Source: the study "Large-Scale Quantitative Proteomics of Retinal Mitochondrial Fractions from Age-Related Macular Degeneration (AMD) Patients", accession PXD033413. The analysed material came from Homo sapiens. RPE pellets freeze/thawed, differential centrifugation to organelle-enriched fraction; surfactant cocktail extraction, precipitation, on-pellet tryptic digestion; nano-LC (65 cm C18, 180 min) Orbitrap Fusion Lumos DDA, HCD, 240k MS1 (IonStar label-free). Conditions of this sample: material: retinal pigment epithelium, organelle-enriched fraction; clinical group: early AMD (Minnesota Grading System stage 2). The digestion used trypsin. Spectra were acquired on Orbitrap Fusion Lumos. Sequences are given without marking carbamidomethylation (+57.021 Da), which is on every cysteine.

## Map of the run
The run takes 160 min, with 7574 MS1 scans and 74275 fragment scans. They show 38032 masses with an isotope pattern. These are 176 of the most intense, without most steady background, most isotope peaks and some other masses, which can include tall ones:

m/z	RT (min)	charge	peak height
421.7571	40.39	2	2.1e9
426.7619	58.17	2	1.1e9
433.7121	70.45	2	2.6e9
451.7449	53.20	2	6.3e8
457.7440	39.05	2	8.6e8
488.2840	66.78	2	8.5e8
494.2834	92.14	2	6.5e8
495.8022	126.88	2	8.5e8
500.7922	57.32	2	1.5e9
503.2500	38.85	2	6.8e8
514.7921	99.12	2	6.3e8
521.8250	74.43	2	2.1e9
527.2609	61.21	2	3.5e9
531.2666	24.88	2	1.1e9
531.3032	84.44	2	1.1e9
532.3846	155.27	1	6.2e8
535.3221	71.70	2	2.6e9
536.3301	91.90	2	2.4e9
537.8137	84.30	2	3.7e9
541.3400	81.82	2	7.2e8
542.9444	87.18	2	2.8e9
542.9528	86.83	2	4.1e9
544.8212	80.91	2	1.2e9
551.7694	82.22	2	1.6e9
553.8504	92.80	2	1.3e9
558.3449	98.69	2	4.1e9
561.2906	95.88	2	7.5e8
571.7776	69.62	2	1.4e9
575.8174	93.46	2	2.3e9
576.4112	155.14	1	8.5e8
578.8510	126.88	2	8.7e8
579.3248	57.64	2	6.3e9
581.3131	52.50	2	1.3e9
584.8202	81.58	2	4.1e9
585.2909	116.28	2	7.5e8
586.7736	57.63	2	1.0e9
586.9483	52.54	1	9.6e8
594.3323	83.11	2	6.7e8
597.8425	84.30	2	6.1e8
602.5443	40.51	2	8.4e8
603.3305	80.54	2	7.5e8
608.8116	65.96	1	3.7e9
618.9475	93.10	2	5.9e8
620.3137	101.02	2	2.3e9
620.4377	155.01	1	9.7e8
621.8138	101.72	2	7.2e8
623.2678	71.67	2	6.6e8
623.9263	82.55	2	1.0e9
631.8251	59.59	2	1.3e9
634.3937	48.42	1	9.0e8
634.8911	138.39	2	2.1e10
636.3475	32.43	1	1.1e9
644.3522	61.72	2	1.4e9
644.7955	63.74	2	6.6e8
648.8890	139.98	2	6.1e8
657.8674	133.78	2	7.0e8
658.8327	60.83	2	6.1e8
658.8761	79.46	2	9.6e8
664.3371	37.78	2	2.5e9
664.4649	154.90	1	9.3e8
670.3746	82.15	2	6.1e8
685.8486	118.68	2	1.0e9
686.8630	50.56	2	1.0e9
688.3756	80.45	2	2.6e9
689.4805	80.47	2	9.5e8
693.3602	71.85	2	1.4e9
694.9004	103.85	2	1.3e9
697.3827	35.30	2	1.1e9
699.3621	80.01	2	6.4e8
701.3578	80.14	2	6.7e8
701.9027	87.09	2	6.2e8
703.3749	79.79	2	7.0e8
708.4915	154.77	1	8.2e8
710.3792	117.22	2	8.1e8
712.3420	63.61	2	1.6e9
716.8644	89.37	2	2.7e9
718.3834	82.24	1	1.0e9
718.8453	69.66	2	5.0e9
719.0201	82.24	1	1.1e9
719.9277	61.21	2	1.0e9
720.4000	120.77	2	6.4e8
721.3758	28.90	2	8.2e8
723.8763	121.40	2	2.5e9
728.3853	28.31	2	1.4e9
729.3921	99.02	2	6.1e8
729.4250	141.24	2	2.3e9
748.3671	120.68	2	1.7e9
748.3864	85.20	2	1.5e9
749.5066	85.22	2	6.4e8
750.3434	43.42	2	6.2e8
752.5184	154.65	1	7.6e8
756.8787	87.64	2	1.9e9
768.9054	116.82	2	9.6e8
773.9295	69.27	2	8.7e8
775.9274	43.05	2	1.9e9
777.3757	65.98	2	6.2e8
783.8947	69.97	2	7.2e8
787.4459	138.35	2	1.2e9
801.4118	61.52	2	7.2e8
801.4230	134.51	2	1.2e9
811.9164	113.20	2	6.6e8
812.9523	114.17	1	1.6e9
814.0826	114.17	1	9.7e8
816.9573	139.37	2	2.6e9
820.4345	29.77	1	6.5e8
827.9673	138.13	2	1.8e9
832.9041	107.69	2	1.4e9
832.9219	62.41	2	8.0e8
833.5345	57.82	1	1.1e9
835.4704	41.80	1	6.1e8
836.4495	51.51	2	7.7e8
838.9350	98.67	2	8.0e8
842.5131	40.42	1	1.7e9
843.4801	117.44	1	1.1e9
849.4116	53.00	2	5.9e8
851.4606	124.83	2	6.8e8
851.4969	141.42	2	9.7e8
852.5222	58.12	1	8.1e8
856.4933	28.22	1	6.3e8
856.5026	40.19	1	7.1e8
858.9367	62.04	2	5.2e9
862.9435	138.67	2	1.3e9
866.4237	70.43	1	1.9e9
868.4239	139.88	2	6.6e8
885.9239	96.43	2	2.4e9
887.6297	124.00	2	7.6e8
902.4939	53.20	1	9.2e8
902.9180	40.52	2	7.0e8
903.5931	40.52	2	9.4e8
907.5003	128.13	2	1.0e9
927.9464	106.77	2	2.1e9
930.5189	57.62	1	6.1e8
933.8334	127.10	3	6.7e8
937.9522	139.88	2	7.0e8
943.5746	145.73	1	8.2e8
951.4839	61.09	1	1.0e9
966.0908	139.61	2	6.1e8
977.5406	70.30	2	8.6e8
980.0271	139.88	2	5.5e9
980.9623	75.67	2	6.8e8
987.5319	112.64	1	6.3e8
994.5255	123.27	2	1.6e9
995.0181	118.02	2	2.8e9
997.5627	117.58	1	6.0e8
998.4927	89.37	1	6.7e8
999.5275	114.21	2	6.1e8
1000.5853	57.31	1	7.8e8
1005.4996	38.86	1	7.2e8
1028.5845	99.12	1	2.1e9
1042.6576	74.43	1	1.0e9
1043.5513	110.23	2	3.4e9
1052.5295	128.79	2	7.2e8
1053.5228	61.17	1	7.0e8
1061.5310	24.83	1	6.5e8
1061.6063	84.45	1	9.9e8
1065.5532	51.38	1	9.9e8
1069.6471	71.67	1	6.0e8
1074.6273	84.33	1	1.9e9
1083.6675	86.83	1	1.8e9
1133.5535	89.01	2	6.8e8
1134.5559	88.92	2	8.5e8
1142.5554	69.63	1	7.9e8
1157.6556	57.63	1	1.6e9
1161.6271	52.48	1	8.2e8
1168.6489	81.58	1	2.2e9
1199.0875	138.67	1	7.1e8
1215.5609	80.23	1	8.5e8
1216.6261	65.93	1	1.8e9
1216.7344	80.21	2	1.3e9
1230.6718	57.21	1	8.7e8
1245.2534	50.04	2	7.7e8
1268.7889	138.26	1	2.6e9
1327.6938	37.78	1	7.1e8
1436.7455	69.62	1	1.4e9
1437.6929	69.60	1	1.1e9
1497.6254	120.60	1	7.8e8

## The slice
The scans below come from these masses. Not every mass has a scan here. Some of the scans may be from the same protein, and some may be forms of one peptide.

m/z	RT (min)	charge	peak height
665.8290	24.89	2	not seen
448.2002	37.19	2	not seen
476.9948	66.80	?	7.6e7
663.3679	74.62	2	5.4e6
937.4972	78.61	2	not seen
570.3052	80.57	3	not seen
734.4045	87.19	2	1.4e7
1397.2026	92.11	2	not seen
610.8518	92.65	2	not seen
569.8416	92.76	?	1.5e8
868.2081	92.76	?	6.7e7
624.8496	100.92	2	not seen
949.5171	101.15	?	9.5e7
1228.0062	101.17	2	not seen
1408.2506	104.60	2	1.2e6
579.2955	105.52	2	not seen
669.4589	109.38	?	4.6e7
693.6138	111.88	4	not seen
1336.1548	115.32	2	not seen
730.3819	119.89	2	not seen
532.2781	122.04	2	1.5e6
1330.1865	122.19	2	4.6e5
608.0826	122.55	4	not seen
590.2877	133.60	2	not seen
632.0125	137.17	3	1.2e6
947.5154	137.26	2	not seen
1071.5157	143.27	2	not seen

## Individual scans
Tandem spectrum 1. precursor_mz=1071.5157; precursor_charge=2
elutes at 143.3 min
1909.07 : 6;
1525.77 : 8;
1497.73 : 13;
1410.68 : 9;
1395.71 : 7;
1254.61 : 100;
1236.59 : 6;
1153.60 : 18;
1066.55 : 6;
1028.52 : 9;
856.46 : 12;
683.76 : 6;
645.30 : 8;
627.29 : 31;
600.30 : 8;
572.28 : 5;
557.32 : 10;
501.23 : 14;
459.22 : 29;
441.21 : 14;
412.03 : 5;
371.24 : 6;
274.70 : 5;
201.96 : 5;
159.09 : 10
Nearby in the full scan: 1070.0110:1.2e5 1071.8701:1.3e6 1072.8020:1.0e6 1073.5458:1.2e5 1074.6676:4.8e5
Call: [Gln->pyro-Glu]-QVFTWSGVPEGDGLEWPVR (90%)
From: Palmitoyltransferase ZDHHC6 (ZDHHC6, Q9H6R6)
Ions assigned:
ion	m/z
immonium W	159.09
y3	371.24
b4-18	441.21
b4	459.22
y4	557.32
b5-18	627.29
b5	645.30
y7	856.46
y9	1028.52
y11-18	1236.59
y11	1254.61
y13	1410.68
y14	1497.73

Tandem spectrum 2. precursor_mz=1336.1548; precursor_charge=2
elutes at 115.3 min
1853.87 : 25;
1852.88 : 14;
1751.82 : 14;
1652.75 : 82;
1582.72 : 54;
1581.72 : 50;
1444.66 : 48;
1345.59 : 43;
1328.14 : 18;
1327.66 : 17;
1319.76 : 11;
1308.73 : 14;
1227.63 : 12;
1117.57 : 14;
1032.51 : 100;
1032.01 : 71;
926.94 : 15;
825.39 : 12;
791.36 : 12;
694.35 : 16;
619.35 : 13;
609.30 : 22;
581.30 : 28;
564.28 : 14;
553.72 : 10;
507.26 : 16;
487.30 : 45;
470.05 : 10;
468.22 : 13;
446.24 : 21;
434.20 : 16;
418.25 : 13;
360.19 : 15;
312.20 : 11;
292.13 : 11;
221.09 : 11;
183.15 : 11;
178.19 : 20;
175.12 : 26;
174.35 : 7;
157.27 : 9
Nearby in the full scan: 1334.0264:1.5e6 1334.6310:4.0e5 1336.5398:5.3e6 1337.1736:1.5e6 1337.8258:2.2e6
Call: YGAFGLPITVAHVD[Dehydrated]GQTHMLFGSDR (60%); alternatively YGAFGLPITVAHVDGQT[Dehydrated]HMLFGSDR (25%)
The peaks do not settle the modification site.
From: Glutathione S-transferase kappa 1 (GSTK1, Q9Y2Q3)
Ions assigned (best match):
ion	m/z
y1	175.12
b2	221.09
b3	292.13
y4	434.20
b6	609.30
internal-PITVAH	619.35
y6	694.35
y14^2+	791.36
y7	825.39
y17^2+	926.94
y19^2+	1032.01
y19^2+ M+1	1032.51
precursor-17^2+	1327.66
y12	1345.59
y13	1444.66
y14	1581.72
y14 M+1	1582.72
y15	1652.75
y16	1751.82
y17	1852.88
y17 M+1	1853.87

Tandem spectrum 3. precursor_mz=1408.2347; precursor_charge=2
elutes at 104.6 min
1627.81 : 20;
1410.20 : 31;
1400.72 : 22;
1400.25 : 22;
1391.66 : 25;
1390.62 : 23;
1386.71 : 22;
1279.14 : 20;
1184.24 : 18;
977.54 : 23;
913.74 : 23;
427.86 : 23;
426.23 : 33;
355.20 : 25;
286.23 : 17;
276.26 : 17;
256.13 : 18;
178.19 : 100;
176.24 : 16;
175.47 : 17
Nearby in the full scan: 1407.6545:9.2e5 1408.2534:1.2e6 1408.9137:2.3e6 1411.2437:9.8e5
Call: [Acetyl]-AAAVAAPLAAGGEEAAATTSVPGSPGLPGRR (60%)
From: Leucine-rich repeat and calponin homology domain-containing protein 4 (LRCH4, O75427), if the peptide is right
Ions assigned:
ion	m/z
b3	256.13
b4	355.20
b5	426.23

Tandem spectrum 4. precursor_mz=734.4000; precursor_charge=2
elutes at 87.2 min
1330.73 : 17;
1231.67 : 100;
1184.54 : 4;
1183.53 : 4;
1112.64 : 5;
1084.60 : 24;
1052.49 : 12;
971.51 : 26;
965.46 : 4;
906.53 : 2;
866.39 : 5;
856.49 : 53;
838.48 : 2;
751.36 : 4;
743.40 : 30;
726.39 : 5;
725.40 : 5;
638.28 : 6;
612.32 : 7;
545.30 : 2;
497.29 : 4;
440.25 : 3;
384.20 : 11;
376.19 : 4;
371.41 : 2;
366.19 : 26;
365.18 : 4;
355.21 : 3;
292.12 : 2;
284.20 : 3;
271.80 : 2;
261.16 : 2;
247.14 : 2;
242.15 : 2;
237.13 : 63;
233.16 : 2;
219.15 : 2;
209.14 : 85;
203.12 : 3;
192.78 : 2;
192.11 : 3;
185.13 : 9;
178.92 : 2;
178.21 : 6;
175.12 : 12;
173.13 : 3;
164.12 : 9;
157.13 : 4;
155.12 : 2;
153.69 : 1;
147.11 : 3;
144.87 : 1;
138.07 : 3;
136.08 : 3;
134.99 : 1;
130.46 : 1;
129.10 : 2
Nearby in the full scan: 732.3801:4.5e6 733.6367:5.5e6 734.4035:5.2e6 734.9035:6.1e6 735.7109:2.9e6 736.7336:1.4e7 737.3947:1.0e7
Call: HVFIDLPTLQER (99%)
From: Mitochondrial inner membrane m-AAA protease component paraplegin (SPG7, Q9UQ90)
Ions assigned:
ion	m/z
y1	175.12
a2	209.14
internal-VF-28	219.15
internal-FI-28	233.16
b2	237.13
internal-LQ	242.15
internal-VF	247.14
internal-FI	261.16
b3-18	366.19
internal-FID	376.19
b3	384.20
internal-PTLQ	440.25
b4	497.29
b5	612.32
b6	725.40
y6	743.40
y7-18	838.48
y7	856.49
y8	971.51
y9	1084.60
y10	1231.67
y11	1330.73

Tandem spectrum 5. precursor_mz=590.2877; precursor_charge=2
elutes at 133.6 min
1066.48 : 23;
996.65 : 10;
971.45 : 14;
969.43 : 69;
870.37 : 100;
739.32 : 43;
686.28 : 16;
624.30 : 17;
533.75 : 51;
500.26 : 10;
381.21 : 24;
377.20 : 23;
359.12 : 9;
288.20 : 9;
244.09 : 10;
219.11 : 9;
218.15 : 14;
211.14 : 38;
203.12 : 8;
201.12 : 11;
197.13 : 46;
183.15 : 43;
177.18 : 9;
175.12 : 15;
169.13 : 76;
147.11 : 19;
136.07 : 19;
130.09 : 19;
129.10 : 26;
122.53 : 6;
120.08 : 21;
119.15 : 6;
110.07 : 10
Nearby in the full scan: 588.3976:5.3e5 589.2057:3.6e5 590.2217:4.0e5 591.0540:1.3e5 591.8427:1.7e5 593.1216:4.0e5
Call: LPVMDQDYAK (99%)
From: ER membrane protein complex subunit 1 (EMC1, Q8N766)
Ions assigned:
ion	m/z
y1-18	129.10
y1-17	130.09
immonium Y	136.07
y1	147.11
internal-PV-28	169.13
a2	183.15
internal-PV	197.13
y2-17	201.12
b2	211.14
y2	218.15
internal-DQ	244.09
internal-DQD	359.12
y3	381.21
y9^2+	533.75
y5	624.30
internal-PVMDQD	686.28
y6	739.32
y7	870.37
y8	969.43
y9	1066.48

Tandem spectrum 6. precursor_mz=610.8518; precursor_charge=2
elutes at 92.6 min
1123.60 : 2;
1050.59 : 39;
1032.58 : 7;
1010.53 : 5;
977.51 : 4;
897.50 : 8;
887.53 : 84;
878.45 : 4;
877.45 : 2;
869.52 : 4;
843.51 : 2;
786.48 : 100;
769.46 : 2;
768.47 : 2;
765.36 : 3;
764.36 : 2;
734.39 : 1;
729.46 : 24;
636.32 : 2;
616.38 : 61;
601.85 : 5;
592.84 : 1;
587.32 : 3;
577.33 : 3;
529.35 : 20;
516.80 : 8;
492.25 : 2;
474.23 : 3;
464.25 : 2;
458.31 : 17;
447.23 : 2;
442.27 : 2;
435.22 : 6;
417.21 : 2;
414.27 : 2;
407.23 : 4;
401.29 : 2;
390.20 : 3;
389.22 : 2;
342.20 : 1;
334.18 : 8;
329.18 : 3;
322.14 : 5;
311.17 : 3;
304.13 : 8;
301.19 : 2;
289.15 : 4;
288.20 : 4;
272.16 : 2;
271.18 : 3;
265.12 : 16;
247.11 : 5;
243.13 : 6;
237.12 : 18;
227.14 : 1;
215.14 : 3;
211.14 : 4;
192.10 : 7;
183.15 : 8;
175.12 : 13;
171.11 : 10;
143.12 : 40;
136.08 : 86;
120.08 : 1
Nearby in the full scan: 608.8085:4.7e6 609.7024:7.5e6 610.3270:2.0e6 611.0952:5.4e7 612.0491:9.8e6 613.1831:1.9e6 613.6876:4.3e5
Call: GIYTGLSAGLLR (99%)
From: Mitochondrial 2-oxoglutarate/malate carrier protein (SLC25A11, Q02978)
Ions assigned:
ion	m/z
immonium Y	136.08
a2	143.12
b2	171.11
y1	175.12
internal-YT-28	237.12
internal-YT-18	247.11
internal-YT	265.12
y2-17	271.18
internal-TGL	272.16
y2	288.20
internal-YTG-18	304.13
internal-YTG	322.14
internal-GLSA	329.18
b3	334.18
y3	401.29
a4	407.23
b4-18	417.21
b4	435.22
y4	458.31
a5	464.25
b5-18	474.23
b5	492.25
y10-18^2+	516.80
y5	529.35
b6-18	587.32
precursor-18^2+	601.85
y6	616.38
y7	729.46
y8-18	768.47
y8-17	769.46
y8	786.48
y9-18	869.52
y9	887.53
y10-18	1032.58
y10	1050.59

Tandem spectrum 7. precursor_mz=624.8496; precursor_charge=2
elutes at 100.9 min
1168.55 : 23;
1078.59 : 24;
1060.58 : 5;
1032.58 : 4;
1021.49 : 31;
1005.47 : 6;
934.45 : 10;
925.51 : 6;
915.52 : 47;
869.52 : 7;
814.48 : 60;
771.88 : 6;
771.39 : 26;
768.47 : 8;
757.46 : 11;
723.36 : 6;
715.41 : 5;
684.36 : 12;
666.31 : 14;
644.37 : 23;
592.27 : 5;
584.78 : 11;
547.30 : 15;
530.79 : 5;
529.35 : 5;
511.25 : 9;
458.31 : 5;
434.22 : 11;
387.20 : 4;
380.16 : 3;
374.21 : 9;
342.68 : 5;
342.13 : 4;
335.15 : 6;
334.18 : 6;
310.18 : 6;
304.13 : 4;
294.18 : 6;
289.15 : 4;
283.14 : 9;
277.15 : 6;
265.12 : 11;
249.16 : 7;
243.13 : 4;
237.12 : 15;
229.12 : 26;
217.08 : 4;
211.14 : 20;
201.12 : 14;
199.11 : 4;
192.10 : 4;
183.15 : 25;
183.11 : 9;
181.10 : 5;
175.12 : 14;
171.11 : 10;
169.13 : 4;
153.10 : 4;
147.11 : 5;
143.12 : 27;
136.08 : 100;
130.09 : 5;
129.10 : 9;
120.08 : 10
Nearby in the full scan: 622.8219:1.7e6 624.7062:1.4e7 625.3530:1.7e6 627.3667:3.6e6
Against scan 6, this peptide measures about 28.00 Da heavier. Recurring here: that scan's b2, b3, y1, y4 and y5. Moved by the same mass: scan 6's y6 to 644.37, y7 to 757.46, y8 to 814.48, y9 to 915.52, y10 to 1078.59.
Call: GIYTGLS[Formyl]AGLLR (90%)
From: Mitochondrial 2-oxoglutarate/malate carrier protein (SLC25A11, Q02978)
Ions assigned:
ion	m/z
immonium Y	136.08
a2	143.12
b2-18	153.10
b2	171.11
y1	175.12
internal-LS[Formyl]-28	201.12
internal-LS[Formyl]	229.12
internal-YT-28	237.12
internal-IY-28	249.16
internal-YT	265.12
internal-IY	277.15
b3	334.18
y4	458.31
y5	529.35
y10-18^2+	530.79
y6	644.37
y7	757.46
y8	814.48
y9	915.52
y10-18	1060.58
y10	1078.59

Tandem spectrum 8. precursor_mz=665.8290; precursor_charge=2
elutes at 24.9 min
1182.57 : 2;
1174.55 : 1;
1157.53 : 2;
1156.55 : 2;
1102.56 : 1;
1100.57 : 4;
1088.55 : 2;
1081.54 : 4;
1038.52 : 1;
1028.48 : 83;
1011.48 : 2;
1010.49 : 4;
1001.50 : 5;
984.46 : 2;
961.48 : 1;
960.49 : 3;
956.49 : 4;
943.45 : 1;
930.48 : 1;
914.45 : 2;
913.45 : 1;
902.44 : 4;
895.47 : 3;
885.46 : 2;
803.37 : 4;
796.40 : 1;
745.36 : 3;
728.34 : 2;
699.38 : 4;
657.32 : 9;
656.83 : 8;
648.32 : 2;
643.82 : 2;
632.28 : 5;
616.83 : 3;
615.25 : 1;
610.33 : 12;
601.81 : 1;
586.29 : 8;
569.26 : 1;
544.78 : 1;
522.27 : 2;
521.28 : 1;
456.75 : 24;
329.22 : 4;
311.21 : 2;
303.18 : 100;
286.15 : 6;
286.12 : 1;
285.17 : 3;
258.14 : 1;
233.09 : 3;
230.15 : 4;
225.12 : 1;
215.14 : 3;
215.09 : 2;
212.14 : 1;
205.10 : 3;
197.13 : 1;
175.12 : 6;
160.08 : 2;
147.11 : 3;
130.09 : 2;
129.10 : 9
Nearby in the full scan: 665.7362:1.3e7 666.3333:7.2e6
Call: MTADGRLPADQR (99%)
From: Mitochondrial 2-oxoglutarate/malate carrier protein (SLC25A11, Q02978)
Ions assigned:
ion	m/z
y1	175.12
a2	205.10
b2-18	215.09
b2	233.09
y2-18	285.17
b3-18	286.12
y2-17	286.15
y2	303.18
y8^2+	456.75
y5-17	569.26
y5	586.29
b6-17	615.25
b6	632.28
precursor-18^2+	656.83
y6	699.38
b7-17	728.34
b7	745.36
a9	885.46
y8-17	895.47
b9	913.45
b10	1028.48
y10-17	1081.54
b11	1156.55
Probable second peptide in the scan: TKVVVTMEHSAK, charge 2, m/z 665.36; its peaks: y1 147.11, b2 230.15, b3 329.22, y7 803.37, y8 902.44, y9 1001.50, y10 1100.57

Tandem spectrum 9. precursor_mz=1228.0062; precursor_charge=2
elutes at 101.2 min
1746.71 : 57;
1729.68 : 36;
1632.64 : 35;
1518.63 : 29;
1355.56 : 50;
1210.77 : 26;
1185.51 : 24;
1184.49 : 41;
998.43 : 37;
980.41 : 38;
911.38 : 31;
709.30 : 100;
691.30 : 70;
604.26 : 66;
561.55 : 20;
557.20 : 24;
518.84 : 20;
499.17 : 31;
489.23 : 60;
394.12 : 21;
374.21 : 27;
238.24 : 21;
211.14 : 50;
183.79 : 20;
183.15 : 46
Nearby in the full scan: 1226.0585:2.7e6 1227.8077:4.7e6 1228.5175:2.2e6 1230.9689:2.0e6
Call: LLD[Dehydrated]DHDYGSWGNYNNPLYDDS (15%); alternatively LLDD[Dehydrated]HDYGSWGNYNNPLYDDS (15%); alternatively LLDDHD[Dehydrated]YGSWGNYNNPLYDDS (15%)
The peaks do not settle the modification site.
From: Prostate androgen-regulated mucin-like protein 1 (PARM1, Q6UWI2), if the peptide is right
Ions assigned (best match):
ion	m/z
internal-PL-28	183.15
internal-PL	211.14
internal-PLY	374.21
internal-YDD	394.12
internal-PLYD	489.23
y4	499.17
internal-PLYDD	604.26
b6	691.30
y6	709.30
b8	911.38
b9-18	980.41
b9	998.43
b10	1184.49
b12	1355.56
b13	1518.63
b15-17	1729.68
b15	1746.71

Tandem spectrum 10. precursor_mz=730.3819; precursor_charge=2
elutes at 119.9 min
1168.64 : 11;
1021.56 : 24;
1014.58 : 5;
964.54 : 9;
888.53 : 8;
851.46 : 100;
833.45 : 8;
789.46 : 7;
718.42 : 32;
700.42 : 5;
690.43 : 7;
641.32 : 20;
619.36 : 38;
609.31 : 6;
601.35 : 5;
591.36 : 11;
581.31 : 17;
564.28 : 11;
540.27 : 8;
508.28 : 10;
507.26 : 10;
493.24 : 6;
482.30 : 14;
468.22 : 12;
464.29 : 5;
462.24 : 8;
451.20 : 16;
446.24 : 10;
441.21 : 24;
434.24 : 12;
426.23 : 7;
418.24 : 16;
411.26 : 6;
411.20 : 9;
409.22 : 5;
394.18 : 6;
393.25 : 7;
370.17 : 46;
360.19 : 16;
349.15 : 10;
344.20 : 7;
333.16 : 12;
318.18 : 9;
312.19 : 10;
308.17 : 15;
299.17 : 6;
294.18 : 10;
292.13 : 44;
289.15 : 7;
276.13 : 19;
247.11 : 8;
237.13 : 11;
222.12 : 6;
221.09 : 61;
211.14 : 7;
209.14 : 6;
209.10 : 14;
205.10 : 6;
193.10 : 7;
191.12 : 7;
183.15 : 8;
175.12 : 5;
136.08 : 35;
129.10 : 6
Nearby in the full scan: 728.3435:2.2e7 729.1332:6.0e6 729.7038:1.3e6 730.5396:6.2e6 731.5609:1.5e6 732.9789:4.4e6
Call: YGAFGLPITVAHVD (99%)
From: Glutathione S-transferase kappa 1 (GSTK1, Q9Y2Q3)
Ions assigned:
ion	m/z
immonium Y	136.08
internal-LP-28	183.15
a2	193.10
internal-FG	205.10
internal-AH	209.10
internal-HV-28	209.14
internal-LP	211.14
b2	221.09
internal-HV	237.13
internal-GAF	276.13
b3	292.13
internal-PIT-18	294.18
internal-VAH	308.17
internal-PIT	312.19
internal-FGL	318.18
internal-GAFG	333.16
y3	370.17
internal-TVAH	409.22
internal-PITV	411.26
y8^2+	426.23
y4	441.21
internal-PITVA	482.30
y5	540.27
a6	581.31
b6	609.31
internal-PITVAH	619.36
y6	641.32
y8-18	833.45
y8	851.46
y9	964.54
y10	1021.56
y11	1168.64

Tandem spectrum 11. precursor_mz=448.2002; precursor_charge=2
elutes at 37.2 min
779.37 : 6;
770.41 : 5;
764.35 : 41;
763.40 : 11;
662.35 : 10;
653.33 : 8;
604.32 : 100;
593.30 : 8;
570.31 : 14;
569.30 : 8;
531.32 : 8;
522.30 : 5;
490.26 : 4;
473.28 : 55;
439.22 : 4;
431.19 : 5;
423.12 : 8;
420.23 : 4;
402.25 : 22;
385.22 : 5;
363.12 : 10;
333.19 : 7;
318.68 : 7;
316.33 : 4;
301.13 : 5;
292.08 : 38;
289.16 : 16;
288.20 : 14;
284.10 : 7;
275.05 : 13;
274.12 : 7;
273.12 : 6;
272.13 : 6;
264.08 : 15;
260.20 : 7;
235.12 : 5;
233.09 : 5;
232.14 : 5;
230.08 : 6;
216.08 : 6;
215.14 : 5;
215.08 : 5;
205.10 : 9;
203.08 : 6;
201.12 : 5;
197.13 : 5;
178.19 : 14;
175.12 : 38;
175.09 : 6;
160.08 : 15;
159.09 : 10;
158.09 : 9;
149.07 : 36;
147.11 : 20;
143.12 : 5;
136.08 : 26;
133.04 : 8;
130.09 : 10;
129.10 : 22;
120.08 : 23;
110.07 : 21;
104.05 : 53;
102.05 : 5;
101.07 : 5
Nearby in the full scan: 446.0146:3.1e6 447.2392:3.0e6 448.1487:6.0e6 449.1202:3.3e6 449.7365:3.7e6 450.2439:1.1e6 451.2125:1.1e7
Call: MCMALGGR (99%)
From: Mitochondrial inner membrane m-AAA protease component paraplegin (SPG7, Q9UQ90)
Ions assigned:
ion	m/z
immonium M	104.05
immonium C(cam)	133.04
y1-17	158.09
internal-MA-28	175.09
y1	175.12
internal-MA	203.08
y2	232.14
a2	264.08
y3	289.16
b2	292.08
internal-CMA	363.12
y4-17	385.22
y4	402.25
b3	423.12
y5	473.28
y6	604.32
y7	764.35

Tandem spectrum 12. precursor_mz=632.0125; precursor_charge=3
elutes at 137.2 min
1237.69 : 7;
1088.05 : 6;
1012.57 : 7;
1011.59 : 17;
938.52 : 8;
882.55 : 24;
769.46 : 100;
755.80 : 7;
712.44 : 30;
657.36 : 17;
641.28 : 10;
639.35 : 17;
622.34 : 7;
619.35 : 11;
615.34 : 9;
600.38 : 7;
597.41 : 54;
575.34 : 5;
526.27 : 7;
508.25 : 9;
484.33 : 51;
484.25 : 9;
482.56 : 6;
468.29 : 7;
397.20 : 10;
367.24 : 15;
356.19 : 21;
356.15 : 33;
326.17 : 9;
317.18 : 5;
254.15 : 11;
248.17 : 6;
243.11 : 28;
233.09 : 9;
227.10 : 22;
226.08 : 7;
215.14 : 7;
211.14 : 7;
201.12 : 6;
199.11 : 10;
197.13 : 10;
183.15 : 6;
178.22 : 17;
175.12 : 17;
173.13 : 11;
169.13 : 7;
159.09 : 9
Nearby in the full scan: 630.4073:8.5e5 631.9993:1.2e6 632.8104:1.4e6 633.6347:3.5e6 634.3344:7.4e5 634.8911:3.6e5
Call: NQLSTLPEELGDLPLVR (99%)
From: Leucine-rich repeat and calponin homology domain-containing protein 4 (LRCH4, O75427)
Ions assigned:
ion	m/z
internal-LS-28	173.13
y1	175.12
internal-LP-28	183.15
internal-TL-18	197.13
internal-PE-28	199.11
internal-LS	201.12
internal-LP	211.14
internal-TL	215.14
b2-17	226.08
internal-PE	227.10
b2	243.11
internal-PEE	356.15
b3	356.19
y4	484.33
b5-18	526.27
y5	597.41
y11^2+	619.35
b6-18	639.35
internal-PEELGD	641.28
b6	657.36
y6	712.44
y7	769.46
y8	882.55
y9	1011.59
y11	1237.69

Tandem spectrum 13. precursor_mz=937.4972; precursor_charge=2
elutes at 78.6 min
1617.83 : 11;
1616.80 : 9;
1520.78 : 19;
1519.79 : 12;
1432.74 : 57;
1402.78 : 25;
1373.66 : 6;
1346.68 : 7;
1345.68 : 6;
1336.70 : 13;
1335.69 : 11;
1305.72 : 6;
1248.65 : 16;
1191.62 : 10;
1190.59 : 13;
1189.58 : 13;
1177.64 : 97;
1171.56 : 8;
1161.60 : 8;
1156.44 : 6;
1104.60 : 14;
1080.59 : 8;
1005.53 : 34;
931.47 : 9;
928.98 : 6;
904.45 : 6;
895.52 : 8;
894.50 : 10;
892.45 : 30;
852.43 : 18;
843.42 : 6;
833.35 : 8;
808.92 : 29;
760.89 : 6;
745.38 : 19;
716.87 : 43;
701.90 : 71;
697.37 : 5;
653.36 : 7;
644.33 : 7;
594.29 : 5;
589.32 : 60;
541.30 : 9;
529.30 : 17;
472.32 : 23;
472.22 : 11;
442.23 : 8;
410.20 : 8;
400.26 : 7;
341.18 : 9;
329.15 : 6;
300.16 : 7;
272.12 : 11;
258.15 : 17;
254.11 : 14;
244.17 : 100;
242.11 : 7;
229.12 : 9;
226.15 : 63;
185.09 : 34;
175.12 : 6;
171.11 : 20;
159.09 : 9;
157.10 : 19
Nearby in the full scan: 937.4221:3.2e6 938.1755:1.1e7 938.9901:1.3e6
Call: LGWDPKPGEGHLDALLR (99%)
From: Puromycin-sensitive aminopeptidase (NPEPPS, P55786)
Ions assigned:
ion	m/z
immonium W	159.09
b2	171.11
y1	175.12
internal-LDA	300.16
internal-DPK	341.18
b4	472.22
y4	472.32
y11^2+	589.32
b12^2+	644.33
y12^2+	653.36
b6	697.37
y13^2+	701.90
y15^2+	852.43
y8	894.50
precursor-17^2+	928.98
y9-18	1005.53
y10	1080.59
y11	1177.64
y12	1305.72
y13	1402.78
Probable second peptide in the scan: VASPSPSGSVLFTDEGVPK, charge 2, m/z 937.48; its peaks: y2 244.17, b3 258.15, y4 400.26, b5 442.23, y5 529.30, y7 745.38, y8 892.45, y10 1104.60, y11 1191.62, y12 1248.65, y13 1335.69, y14 1432.74

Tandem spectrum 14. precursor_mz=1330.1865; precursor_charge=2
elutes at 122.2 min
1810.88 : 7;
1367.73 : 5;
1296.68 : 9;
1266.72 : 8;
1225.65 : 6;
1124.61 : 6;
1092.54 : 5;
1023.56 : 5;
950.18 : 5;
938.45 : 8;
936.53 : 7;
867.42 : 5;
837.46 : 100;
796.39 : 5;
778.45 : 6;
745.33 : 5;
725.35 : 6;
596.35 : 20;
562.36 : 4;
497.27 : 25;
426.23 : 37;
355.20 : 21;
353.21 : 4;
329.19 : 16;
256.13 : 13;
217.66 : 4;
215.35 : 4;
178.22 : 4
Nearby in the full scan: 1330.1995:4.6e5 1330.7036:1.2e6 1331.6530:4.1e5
Call: [Acetyl]-AAAVAAPLAAGGEEAAATTSVPGSPGLPGR (99%)
From: Leucine-rich repeat and calponin homology domain-containing protein 4 (LRCH4, O75427)
Ions assigned:
ion	m/z
b3	256.13
y3	329.19
b4	355.20
b5	426.23
b6	497.27
y6	596.35
b9	778.45
y9	837.46
y10	936.53
y11	1023.56
y12	1124.61
y13	1225.65
y14	1296.68
y15	1367.73
y20	1810.88

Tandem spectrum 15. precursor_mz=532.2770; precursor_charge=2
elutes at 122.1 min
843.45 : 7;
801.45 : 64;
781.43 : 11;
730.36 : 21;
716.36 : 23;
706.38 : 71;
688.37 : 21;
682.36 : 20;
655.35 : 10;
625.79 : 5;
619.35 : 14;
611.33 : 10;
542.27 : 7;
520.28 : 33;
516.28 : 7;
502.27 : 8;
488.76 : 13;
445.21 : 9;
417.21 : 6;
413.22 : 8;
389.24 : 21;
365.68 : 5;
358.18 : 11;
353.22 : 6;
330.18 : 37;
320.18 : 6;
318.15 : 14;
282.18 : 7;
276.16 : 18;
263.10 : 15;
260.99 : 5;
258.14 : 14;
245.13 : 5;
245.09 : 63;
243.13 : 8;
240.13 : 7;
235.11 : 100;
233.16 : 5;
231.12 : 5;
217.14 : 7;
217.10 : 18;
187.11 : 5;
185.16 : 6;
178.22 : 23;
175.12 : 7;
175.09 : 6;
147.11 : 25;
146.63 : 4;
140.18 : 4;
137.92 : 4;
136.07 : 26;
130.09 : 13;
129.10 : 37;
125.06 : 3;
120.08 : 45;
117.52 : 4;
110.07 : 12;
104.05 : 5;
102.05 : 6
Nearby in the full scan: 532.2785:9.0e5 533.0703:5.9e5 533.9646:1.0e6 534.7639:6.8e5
Call: D[Dehydrated]FLSVMLEK (45%); alternatively DFLS[Dehydrated]VMLEK (10%)
The peaks do not settle the modification site.
From: Glutathione S-transferase kappa 1 (GSTK1, Q9Y2Q3), if the peptide is right
Ions assigned (best match):
ion	m/z
immonium E	102.05
immonium M	104.05
immonium F	120.08
y1-18	129.10
y1-17	130.09
y1	147.11
internal-SV	187.11
a2	217.10
internal-ML-28	217.14
internal-VM	231.12
internal-LE	243.13
b2	245.09
internal-ML	245.13
y2-18	258.14
y2	276.16
internal-SVM	318.15
a3	330.18
b3	358.18
y3	389.24
a4	417.21
b4	445.21
y4-18	502.27
y4	520.28
y5	619.35
y6-18	688.37
y6	706.38
y7-18	801.45

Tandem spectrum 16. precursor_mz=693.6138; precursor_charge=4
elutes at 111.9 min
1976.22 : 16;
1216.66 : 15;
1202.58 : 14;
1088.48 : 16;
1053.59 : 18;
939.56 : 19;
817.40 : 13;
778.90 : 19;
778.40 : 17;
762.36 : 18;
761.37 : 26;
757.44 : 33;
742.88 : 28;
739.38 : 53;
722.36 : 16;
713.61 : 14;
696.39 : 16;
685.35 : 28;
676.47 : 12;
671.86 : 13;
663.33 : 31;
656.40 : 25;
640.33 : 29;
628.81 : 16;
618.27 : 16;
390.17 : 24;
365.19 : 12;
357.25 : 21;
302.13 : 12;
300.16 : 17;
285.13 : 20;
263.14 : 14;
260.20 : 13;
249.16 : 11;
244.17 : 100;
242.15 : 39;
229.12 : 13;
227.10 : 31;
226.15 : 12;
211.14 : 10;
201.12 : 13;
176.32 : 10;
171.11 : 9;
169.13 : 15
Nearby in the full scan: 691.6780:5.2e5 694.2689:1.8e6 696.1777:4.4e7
Call: IQFHNVKPEYLDAYNS[Dehydrated]LTEAVLPK (85%)
From: Protein NipSnap homolog 1 (NIPSNAP1, Q9BPW8)
Ions assigned:
ion	m/z
internal-AV	171.11
internal-LD-28	201.12
internal-LP	211.14
y2-18	226.15
internal-PE	227.10
internal-LD	229.12
b2	242.15
y2	244.17
internal-FH	285.13
internal-LDA	300.16
internal-TEA	302.13
y3	357.25
b9^3+	365.19
internal-PEY	390.17
b10^2+	628.81
b5	640.33
y6	656.40
b6-17	722.36
b6	739.38
b12^2+	742.88
y7	757.44
b13^2+	778.40
b13^2+ M+1	778.90
y9	939.56
y10	1053.59
y11	1216.66

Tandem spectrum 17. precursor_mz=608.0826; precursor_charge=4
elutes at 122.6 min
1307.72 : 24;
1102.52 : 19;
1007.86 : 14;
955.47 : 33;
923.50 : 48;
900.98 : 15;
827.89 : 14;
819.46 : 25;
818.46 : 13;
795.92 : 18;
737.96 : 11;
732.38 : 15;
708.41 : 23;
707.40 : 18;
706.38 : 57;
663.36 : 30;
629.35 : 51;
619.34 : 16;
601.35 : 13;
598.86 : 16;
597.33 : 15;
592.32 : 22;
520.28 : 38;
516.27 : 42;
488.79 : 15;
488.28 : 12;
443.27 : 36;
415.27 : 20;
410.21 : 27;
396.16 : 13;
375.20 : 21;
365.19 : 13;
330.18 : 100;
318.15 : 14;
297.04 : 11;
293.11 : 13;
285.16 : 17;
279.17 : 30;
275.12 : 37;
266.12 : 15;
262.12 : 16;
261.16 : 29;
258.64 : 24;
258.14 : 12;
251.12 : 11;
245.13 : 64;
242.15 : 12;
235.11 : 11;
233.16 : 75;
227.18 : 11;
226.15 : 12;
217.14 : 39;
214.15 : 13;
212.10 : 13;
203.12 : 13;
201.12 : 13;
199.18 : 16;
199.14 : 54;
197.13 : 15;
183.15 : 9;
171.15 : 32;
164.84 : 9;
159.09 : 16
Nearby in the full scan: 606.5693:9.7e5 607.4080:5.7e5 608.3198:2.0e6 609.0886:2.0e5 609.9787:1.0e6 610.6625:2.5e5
Call: HHLQIPIHFPKDFLSVMLEK (90%)
From: Glutathione S-transferase kappa 1 (GSTK1, Q9Y2Q3)
Ions assigned:
ion	m/z
y2-18	258.14
b4^2+	258.64
b2	275.12
internal-SVM	318.15
b8^2+	488.79
b4	516.27
y4	520.28
internal-PIHFP	592.32
y5	619.34
b5	629.35
y6	706.38
b6-18	708.41
y13^2+	795.92
y7	819.46
y15^2+	900.98

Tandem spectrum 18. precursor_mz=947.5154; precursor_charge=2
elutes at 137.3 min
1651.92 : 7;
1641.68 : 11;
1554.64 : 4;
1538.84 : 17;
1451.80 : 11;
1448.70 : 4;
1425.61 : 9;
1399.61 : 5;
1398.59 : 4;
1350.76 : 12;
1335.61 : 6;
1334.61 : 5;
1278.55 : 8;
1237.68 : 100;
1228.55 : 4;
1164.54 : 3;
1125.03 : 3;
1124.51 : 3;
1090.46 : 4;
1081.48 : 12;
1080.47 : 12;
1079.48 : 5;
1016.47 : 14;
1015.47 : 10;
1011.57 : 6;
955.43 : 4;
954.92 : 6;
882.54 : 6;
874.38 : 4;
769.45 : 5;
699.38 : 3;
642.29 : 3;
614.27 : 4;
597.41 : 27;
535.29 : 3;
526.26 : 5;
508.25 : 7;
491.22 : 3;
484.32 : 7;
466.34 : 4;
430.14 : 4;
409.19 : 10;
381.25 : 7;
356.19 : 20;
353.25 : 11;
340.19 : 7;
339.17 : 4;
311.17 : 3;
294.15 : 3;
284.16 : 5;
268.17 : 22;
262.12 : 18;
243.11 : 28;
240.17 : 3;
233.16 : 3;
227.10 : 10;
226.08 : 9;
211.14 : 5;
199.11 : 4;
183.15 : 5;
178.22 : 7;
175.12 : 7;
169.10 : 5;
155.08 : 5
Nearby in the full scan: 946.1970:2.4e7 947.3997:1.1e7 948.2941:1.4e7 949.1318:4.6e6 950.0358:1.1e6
Same neutral mass as scan 12, at another charge and at about the same time. Recurring here: that scan's b3, y1, y4, y5, y7, y8, y9 and y11.
Call: NQLSTLPEELGDLPLVR (99%)
From: Leucine-rich repeat and calponin homology domain-containing protein 4 (LRCH4, O75427)
Ions assigned:
ion	m/z
y1	175.12
internal-LP-28	183.15
internal-PE-28	199.11
internal-LP	211.14
b2-17	226.08
internal-PE	227.10
b2	243.11
b3-17	339.17
internal-LPE	340.19
b3	356.19
y4	484.32
b5-18	526.26
y5	597.41
y7	769.45
y8	882.54
y9	1011.57
y11	1237.68
y12	1350.76
y13	1451.80
y14	1538.84
y15	1651.92

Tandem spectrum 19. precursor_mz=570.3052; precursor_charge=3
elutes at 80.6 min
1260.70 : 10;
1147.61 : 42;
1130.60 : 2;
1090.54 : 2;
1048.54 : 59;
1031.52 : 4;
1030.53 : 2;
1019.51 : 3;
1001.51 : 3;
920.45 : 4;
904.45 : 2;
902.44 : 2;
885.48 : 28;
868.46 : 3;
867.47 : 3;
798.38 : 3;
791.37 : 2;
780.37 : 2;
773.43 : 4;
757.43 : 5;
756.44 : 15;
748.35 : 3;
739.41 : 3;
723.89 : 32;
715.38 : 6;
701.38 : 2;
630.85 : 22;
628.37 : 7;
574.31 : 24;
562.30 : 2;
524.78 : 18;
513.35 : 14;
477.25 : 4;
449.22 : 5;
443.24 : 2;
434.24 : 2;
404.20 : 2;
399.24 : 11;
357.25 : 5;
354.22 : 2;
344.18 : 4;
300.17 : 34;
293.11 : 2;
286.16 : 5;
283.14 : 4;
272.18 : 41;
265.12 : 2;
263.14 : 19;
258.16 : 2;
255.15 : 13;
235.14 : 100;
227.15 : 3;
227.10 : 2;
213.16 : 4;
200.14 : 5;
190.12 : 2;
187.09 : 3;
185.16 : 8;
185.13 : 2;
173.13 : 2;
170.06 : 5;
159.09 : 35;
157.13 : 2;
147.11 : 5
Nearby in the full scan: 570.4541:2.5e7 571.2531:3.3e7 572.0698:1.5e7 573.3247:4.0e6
Call: YVWLVYEQDRPLK (99%)
From: Phosphatidylethanolamine-binding protein 1 (PEBP1, P30086)
Ions assigned:
ion	m/z
y1	147.11
immonium W	159.09
internal-LV-28	185.16
internal-LV	213.16
a2	235.14
internal-VW-28	258.16
b2	263.14
internal-YE-28	265.12
internal-WL-28	272.18
internal-VW	286.16
internal-YE	293.11
internal-WL	300.17
y3	357.25
internal-VWL	399.24
y7-18^2+	434.24
y7^2+	443.24
b3	449.22
y4	513.35
y8^2+	524.78
b4	562.30
y9^2+	574.31
y5	628.37
y10^2+	630.85
y11-17^2+	715.38
y11^2+	723.89
y6-17	739.41
y6	756.44
y12^2+	773.43
y7-18	867.47
y7	885.48
y8-18	1030.53
y8-17	1031.52
y8	1048.54
y9	1147.61
y10	1260.70

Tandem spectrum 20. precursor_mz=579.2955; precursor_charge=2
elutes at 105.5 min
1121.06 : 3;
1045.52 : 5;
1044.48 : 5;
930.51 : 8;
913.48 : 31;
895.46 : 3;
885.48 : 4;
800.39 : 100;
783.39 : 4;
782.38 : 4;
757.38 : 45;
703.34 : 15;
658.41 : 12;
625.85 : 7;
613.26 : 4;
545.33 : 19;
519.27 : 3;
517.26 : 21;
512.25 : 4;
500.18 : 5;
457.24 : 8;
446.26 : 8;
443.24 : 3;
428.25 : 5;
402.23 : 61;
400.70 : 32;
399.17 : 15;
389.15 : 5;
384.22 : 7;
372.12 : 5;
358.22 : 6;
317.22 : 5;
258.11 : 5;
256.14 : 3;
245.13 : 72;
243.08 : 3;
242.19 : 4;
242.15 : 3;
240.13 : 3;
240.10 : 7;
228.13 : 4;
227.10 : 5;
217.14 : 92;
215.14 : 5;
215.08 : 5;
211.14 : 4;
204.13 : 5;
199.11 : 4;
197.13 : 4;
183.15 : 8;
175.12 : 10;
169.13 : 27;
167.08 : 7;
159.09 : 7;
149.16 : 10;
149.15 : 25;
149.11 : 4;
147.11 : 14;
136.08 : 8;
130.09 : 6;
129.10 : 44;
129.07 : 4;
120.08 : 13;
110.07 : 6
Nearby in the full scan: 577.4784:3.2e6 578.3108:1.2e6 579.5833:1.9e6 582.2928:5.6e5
Call: [Gln->pyro-Glu]-QMEQIVEGIK (90%)
From: Coiled-coil domain-containing protein 93 (CCDC93, Q567U6)
Ions assigned:
ion	m/z
y1-18	129.10
y1-17	130.09
y1	147.11
a2	215.08
y2-18	242.19
b2	243.08
y3	317.22
b3	372.12
y4-18	428.25
y4	446.26
b4	500.18
y5	545.33
b5	613.26
y6	658.41
Probable second peptide in the scan: IMLPWDPTGK, charge 2, m/z 579.30; its peaks: y2 204.13, b2 245.13, b3 358.22, y4 402.23, y5 517.26, y6 703.34, y7 800.39, y8 913.48

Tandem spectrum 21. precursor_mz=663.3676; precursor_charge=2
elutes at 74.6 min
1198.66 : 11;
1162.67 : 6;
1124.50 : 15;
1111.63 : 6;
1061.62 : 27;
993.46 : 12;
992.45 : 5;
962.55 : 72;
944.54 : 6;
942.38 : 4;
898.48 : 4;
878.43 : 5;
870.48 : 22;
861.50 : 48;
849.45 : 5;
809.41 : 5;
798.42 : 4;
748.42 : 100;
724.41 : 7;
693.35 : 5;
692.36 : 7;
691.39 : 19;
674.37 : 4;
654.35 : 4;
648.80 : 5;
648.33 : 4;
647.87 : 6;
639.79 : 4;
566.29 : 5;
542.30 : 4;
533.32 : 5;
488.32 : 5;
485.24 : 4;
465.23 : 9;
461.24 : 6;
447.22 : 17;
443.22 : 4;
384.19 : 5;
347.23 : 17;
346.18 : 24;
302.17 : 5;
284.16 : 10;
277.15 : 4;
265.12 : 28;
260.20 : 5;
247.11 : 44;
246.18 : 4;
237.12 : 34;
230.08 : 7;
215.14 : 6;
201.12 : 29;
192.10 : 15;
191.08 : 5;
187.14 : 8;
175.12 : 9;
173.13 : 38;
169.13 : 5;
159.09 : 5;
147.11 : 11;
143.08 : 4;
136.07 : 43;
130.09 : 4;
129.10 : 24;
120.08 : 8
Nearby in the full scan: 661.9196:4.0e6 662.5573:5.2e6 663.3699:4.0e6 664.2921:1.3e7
Call: YTVTLGGTSVTVK (99%)
From: Protein FAM210A (FAM210A, Q96ND0)
Ions assigned:
ion	m/z
y1-18	129.10
y1-17	130.09
immonium Y	136.07
y1	147.11
internal-TV-28	173.13
internal-TL-28	187.14
internal-TV	201.12
internal-TL	215.14
a2	237.12
y2	246.18
b2-18	247.11
b2	265.12
internal-TVT-18	284.16
internal-TVT	302.17
b3-18	346.18
y3	347.23
b4-18	447.22
b4	465.23
y5	533.32
y7-17	674.37
y7	691.39
b7	692.36
y8	748.42
y9	861.50
y10-18	944.54
y10	962.55
y11	1061.62
y12	1162.67

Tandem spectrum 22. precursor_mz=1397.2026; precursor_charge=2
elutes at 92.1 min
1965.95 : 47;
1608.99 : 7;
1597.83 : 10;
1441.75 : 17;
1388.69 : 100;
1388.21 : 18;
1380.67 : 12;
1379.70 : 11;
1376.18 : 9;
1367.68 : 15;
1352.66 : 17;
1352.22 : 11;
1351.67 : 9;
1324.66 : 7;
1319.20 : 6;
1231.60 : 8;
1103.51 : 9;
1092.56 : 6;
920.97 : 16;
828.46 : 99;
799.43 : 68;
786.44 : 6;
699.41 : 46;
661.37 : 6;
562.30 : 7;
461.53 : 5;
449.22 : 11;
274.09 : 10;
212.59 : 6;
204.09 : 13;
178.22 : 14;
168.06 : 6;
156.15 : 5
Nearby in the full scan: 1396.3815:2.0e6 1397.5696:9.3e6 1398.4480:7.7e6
Compared with scan 19, the neutral mass is about 1084.50 Da heavier. The peaks in common include that scan's b3 and b4. Moved by the same mass: scan 19's y1 to 1231.60 (y10 here), y3 to 1441.75 (y12 here), y4 to 1597.83 (y13 here).
Call: YVWLVYEQDRPLKCDEPILSNR (90%)
From: Phosphatidylethanolamine-binding protein 1 (PEBP1, P30086)
Ions assigned:
ion	m/z
b3	449.22
b4	562.30
b5	661.37
y6	699.41
y13^2+	799.43
y7	828.46
y15^2+	920.97
y9	1103.51
y10	1231.60
a10	1324.66
b10	1352.66
precursor-18^2+	1388.21
precursor-17^2+	1388.69
y12	1441.75
y13	1597.83
b15	1965.95

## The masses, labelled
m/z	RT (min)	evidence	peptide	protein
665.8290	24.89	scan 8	MTADGRLPADQR	SLC25A11
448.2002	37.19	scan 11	MCMALGGR	SPG7
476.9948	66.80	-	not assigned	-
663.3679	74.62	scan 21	YTVTLGGTSVTVK	FAM210A
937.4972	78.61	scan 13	LGWDPKPGEGHLDALLR	NPEPPS
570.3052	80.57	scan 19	YVWLVYEQDRPLK	PEBP1
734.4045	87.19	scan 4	HVFIDLPTLQER	SPG7
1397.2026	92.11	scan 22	YVWLVYEQDRPLKCDEPILSNR	PEBP1
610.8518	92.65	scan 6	GIYTGLSAGLLR	SLC25A11
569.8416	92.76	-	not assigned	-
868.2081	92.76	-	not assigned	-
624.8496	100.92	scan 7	GIYTGLS[Formyl]AGLLR	SLC25A11
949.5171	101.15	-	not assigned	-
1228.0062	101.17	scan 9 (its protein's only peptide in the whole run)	LLD[Dehydrated]DHDYGSWGNYNNPLYDDS (only a guess)	PARM1, if the peptide is right (rests on one peptide)
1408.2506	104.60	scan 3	[Acetyl]-AAAVAAPLAAGGEEAAATTSVPGSPGLPGRR (uncertain)	LRCH4, if the peptide is right
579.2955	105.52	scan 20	[Gln->pyro-Glu]-QMEQIVEGIK	CCDC93
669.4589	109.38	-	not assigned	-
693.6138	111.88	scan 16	IQFHNVKPEYLDAYNS[Dehydrated]LTEAVLPK	NIPSNAP1
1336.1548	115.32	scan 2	YGAFGLPITVAHVD[Dehydrated]GQTHMLFGSDR (site uncertain)	GSTK1
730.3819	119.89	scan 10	YGAFGLPITVAHVD	GSTK1
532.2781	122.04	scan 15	D[Dehydrated]FLSVMLEK (only a guess)	GSTK1, if the peptide is right
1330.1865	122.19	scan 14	[Acetyl]-AAAVAAPLAAGGEEAAATTSVPGSPGLPGR	LRCH4
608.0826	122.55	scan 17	HHLQIPIHFPKDFLSVMLEK	GSTK1
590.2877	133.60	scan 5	LPVMDQDYAK	EMC1
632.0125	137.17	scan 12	NQLSTLPEELGDLPLVR	LRCH4
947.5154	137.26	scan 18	NQLSTLPEELGDLPLVR	LRCH4
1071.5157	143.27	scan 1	[Gln->pyro-Glu]-QVFTWSGVPEGDGLEWPVR	ZDHHC6

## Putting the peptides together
- Scans 2, 10 and 17: 3 peptides of Glutathione S-transferase kappa 1 (GSTK1, Q9Y2Q3). These scans cover residues 75-94 and 178-202 of its 226 residues. Scan 15 may belong here too.
- Scans 4 and 11: 2 peptides of Mitochondrial inner membrane m-AAA protease component paraplegin (SPG7, Q9UQ90). These scans cover residues 474-485 and 626-633 of its 795 residues.
- Scans 6, 7 and 8: 2 peptides of Mitochondrial 2-oxoglutarate/malate carrier protein (SLC25A11, Q02978). These scans cover residues 79-90 and 147-158 of its 314 residues.
- Scans 12, 14 and 18: 2 peptides of Leucine-rich repeat and calponin homology domain-containing protein 4 (LRCH4, O75427). These scans cover residues 2-31 and 192-208 of its 683 residues. Scan 3 may belong here too.
- Scans 19 and 22: 2 peptides of Phosphatidylethanolamine-binding protein 1 (PEBP1, P30086). These scans cover residues 120-141 of its 187 residues.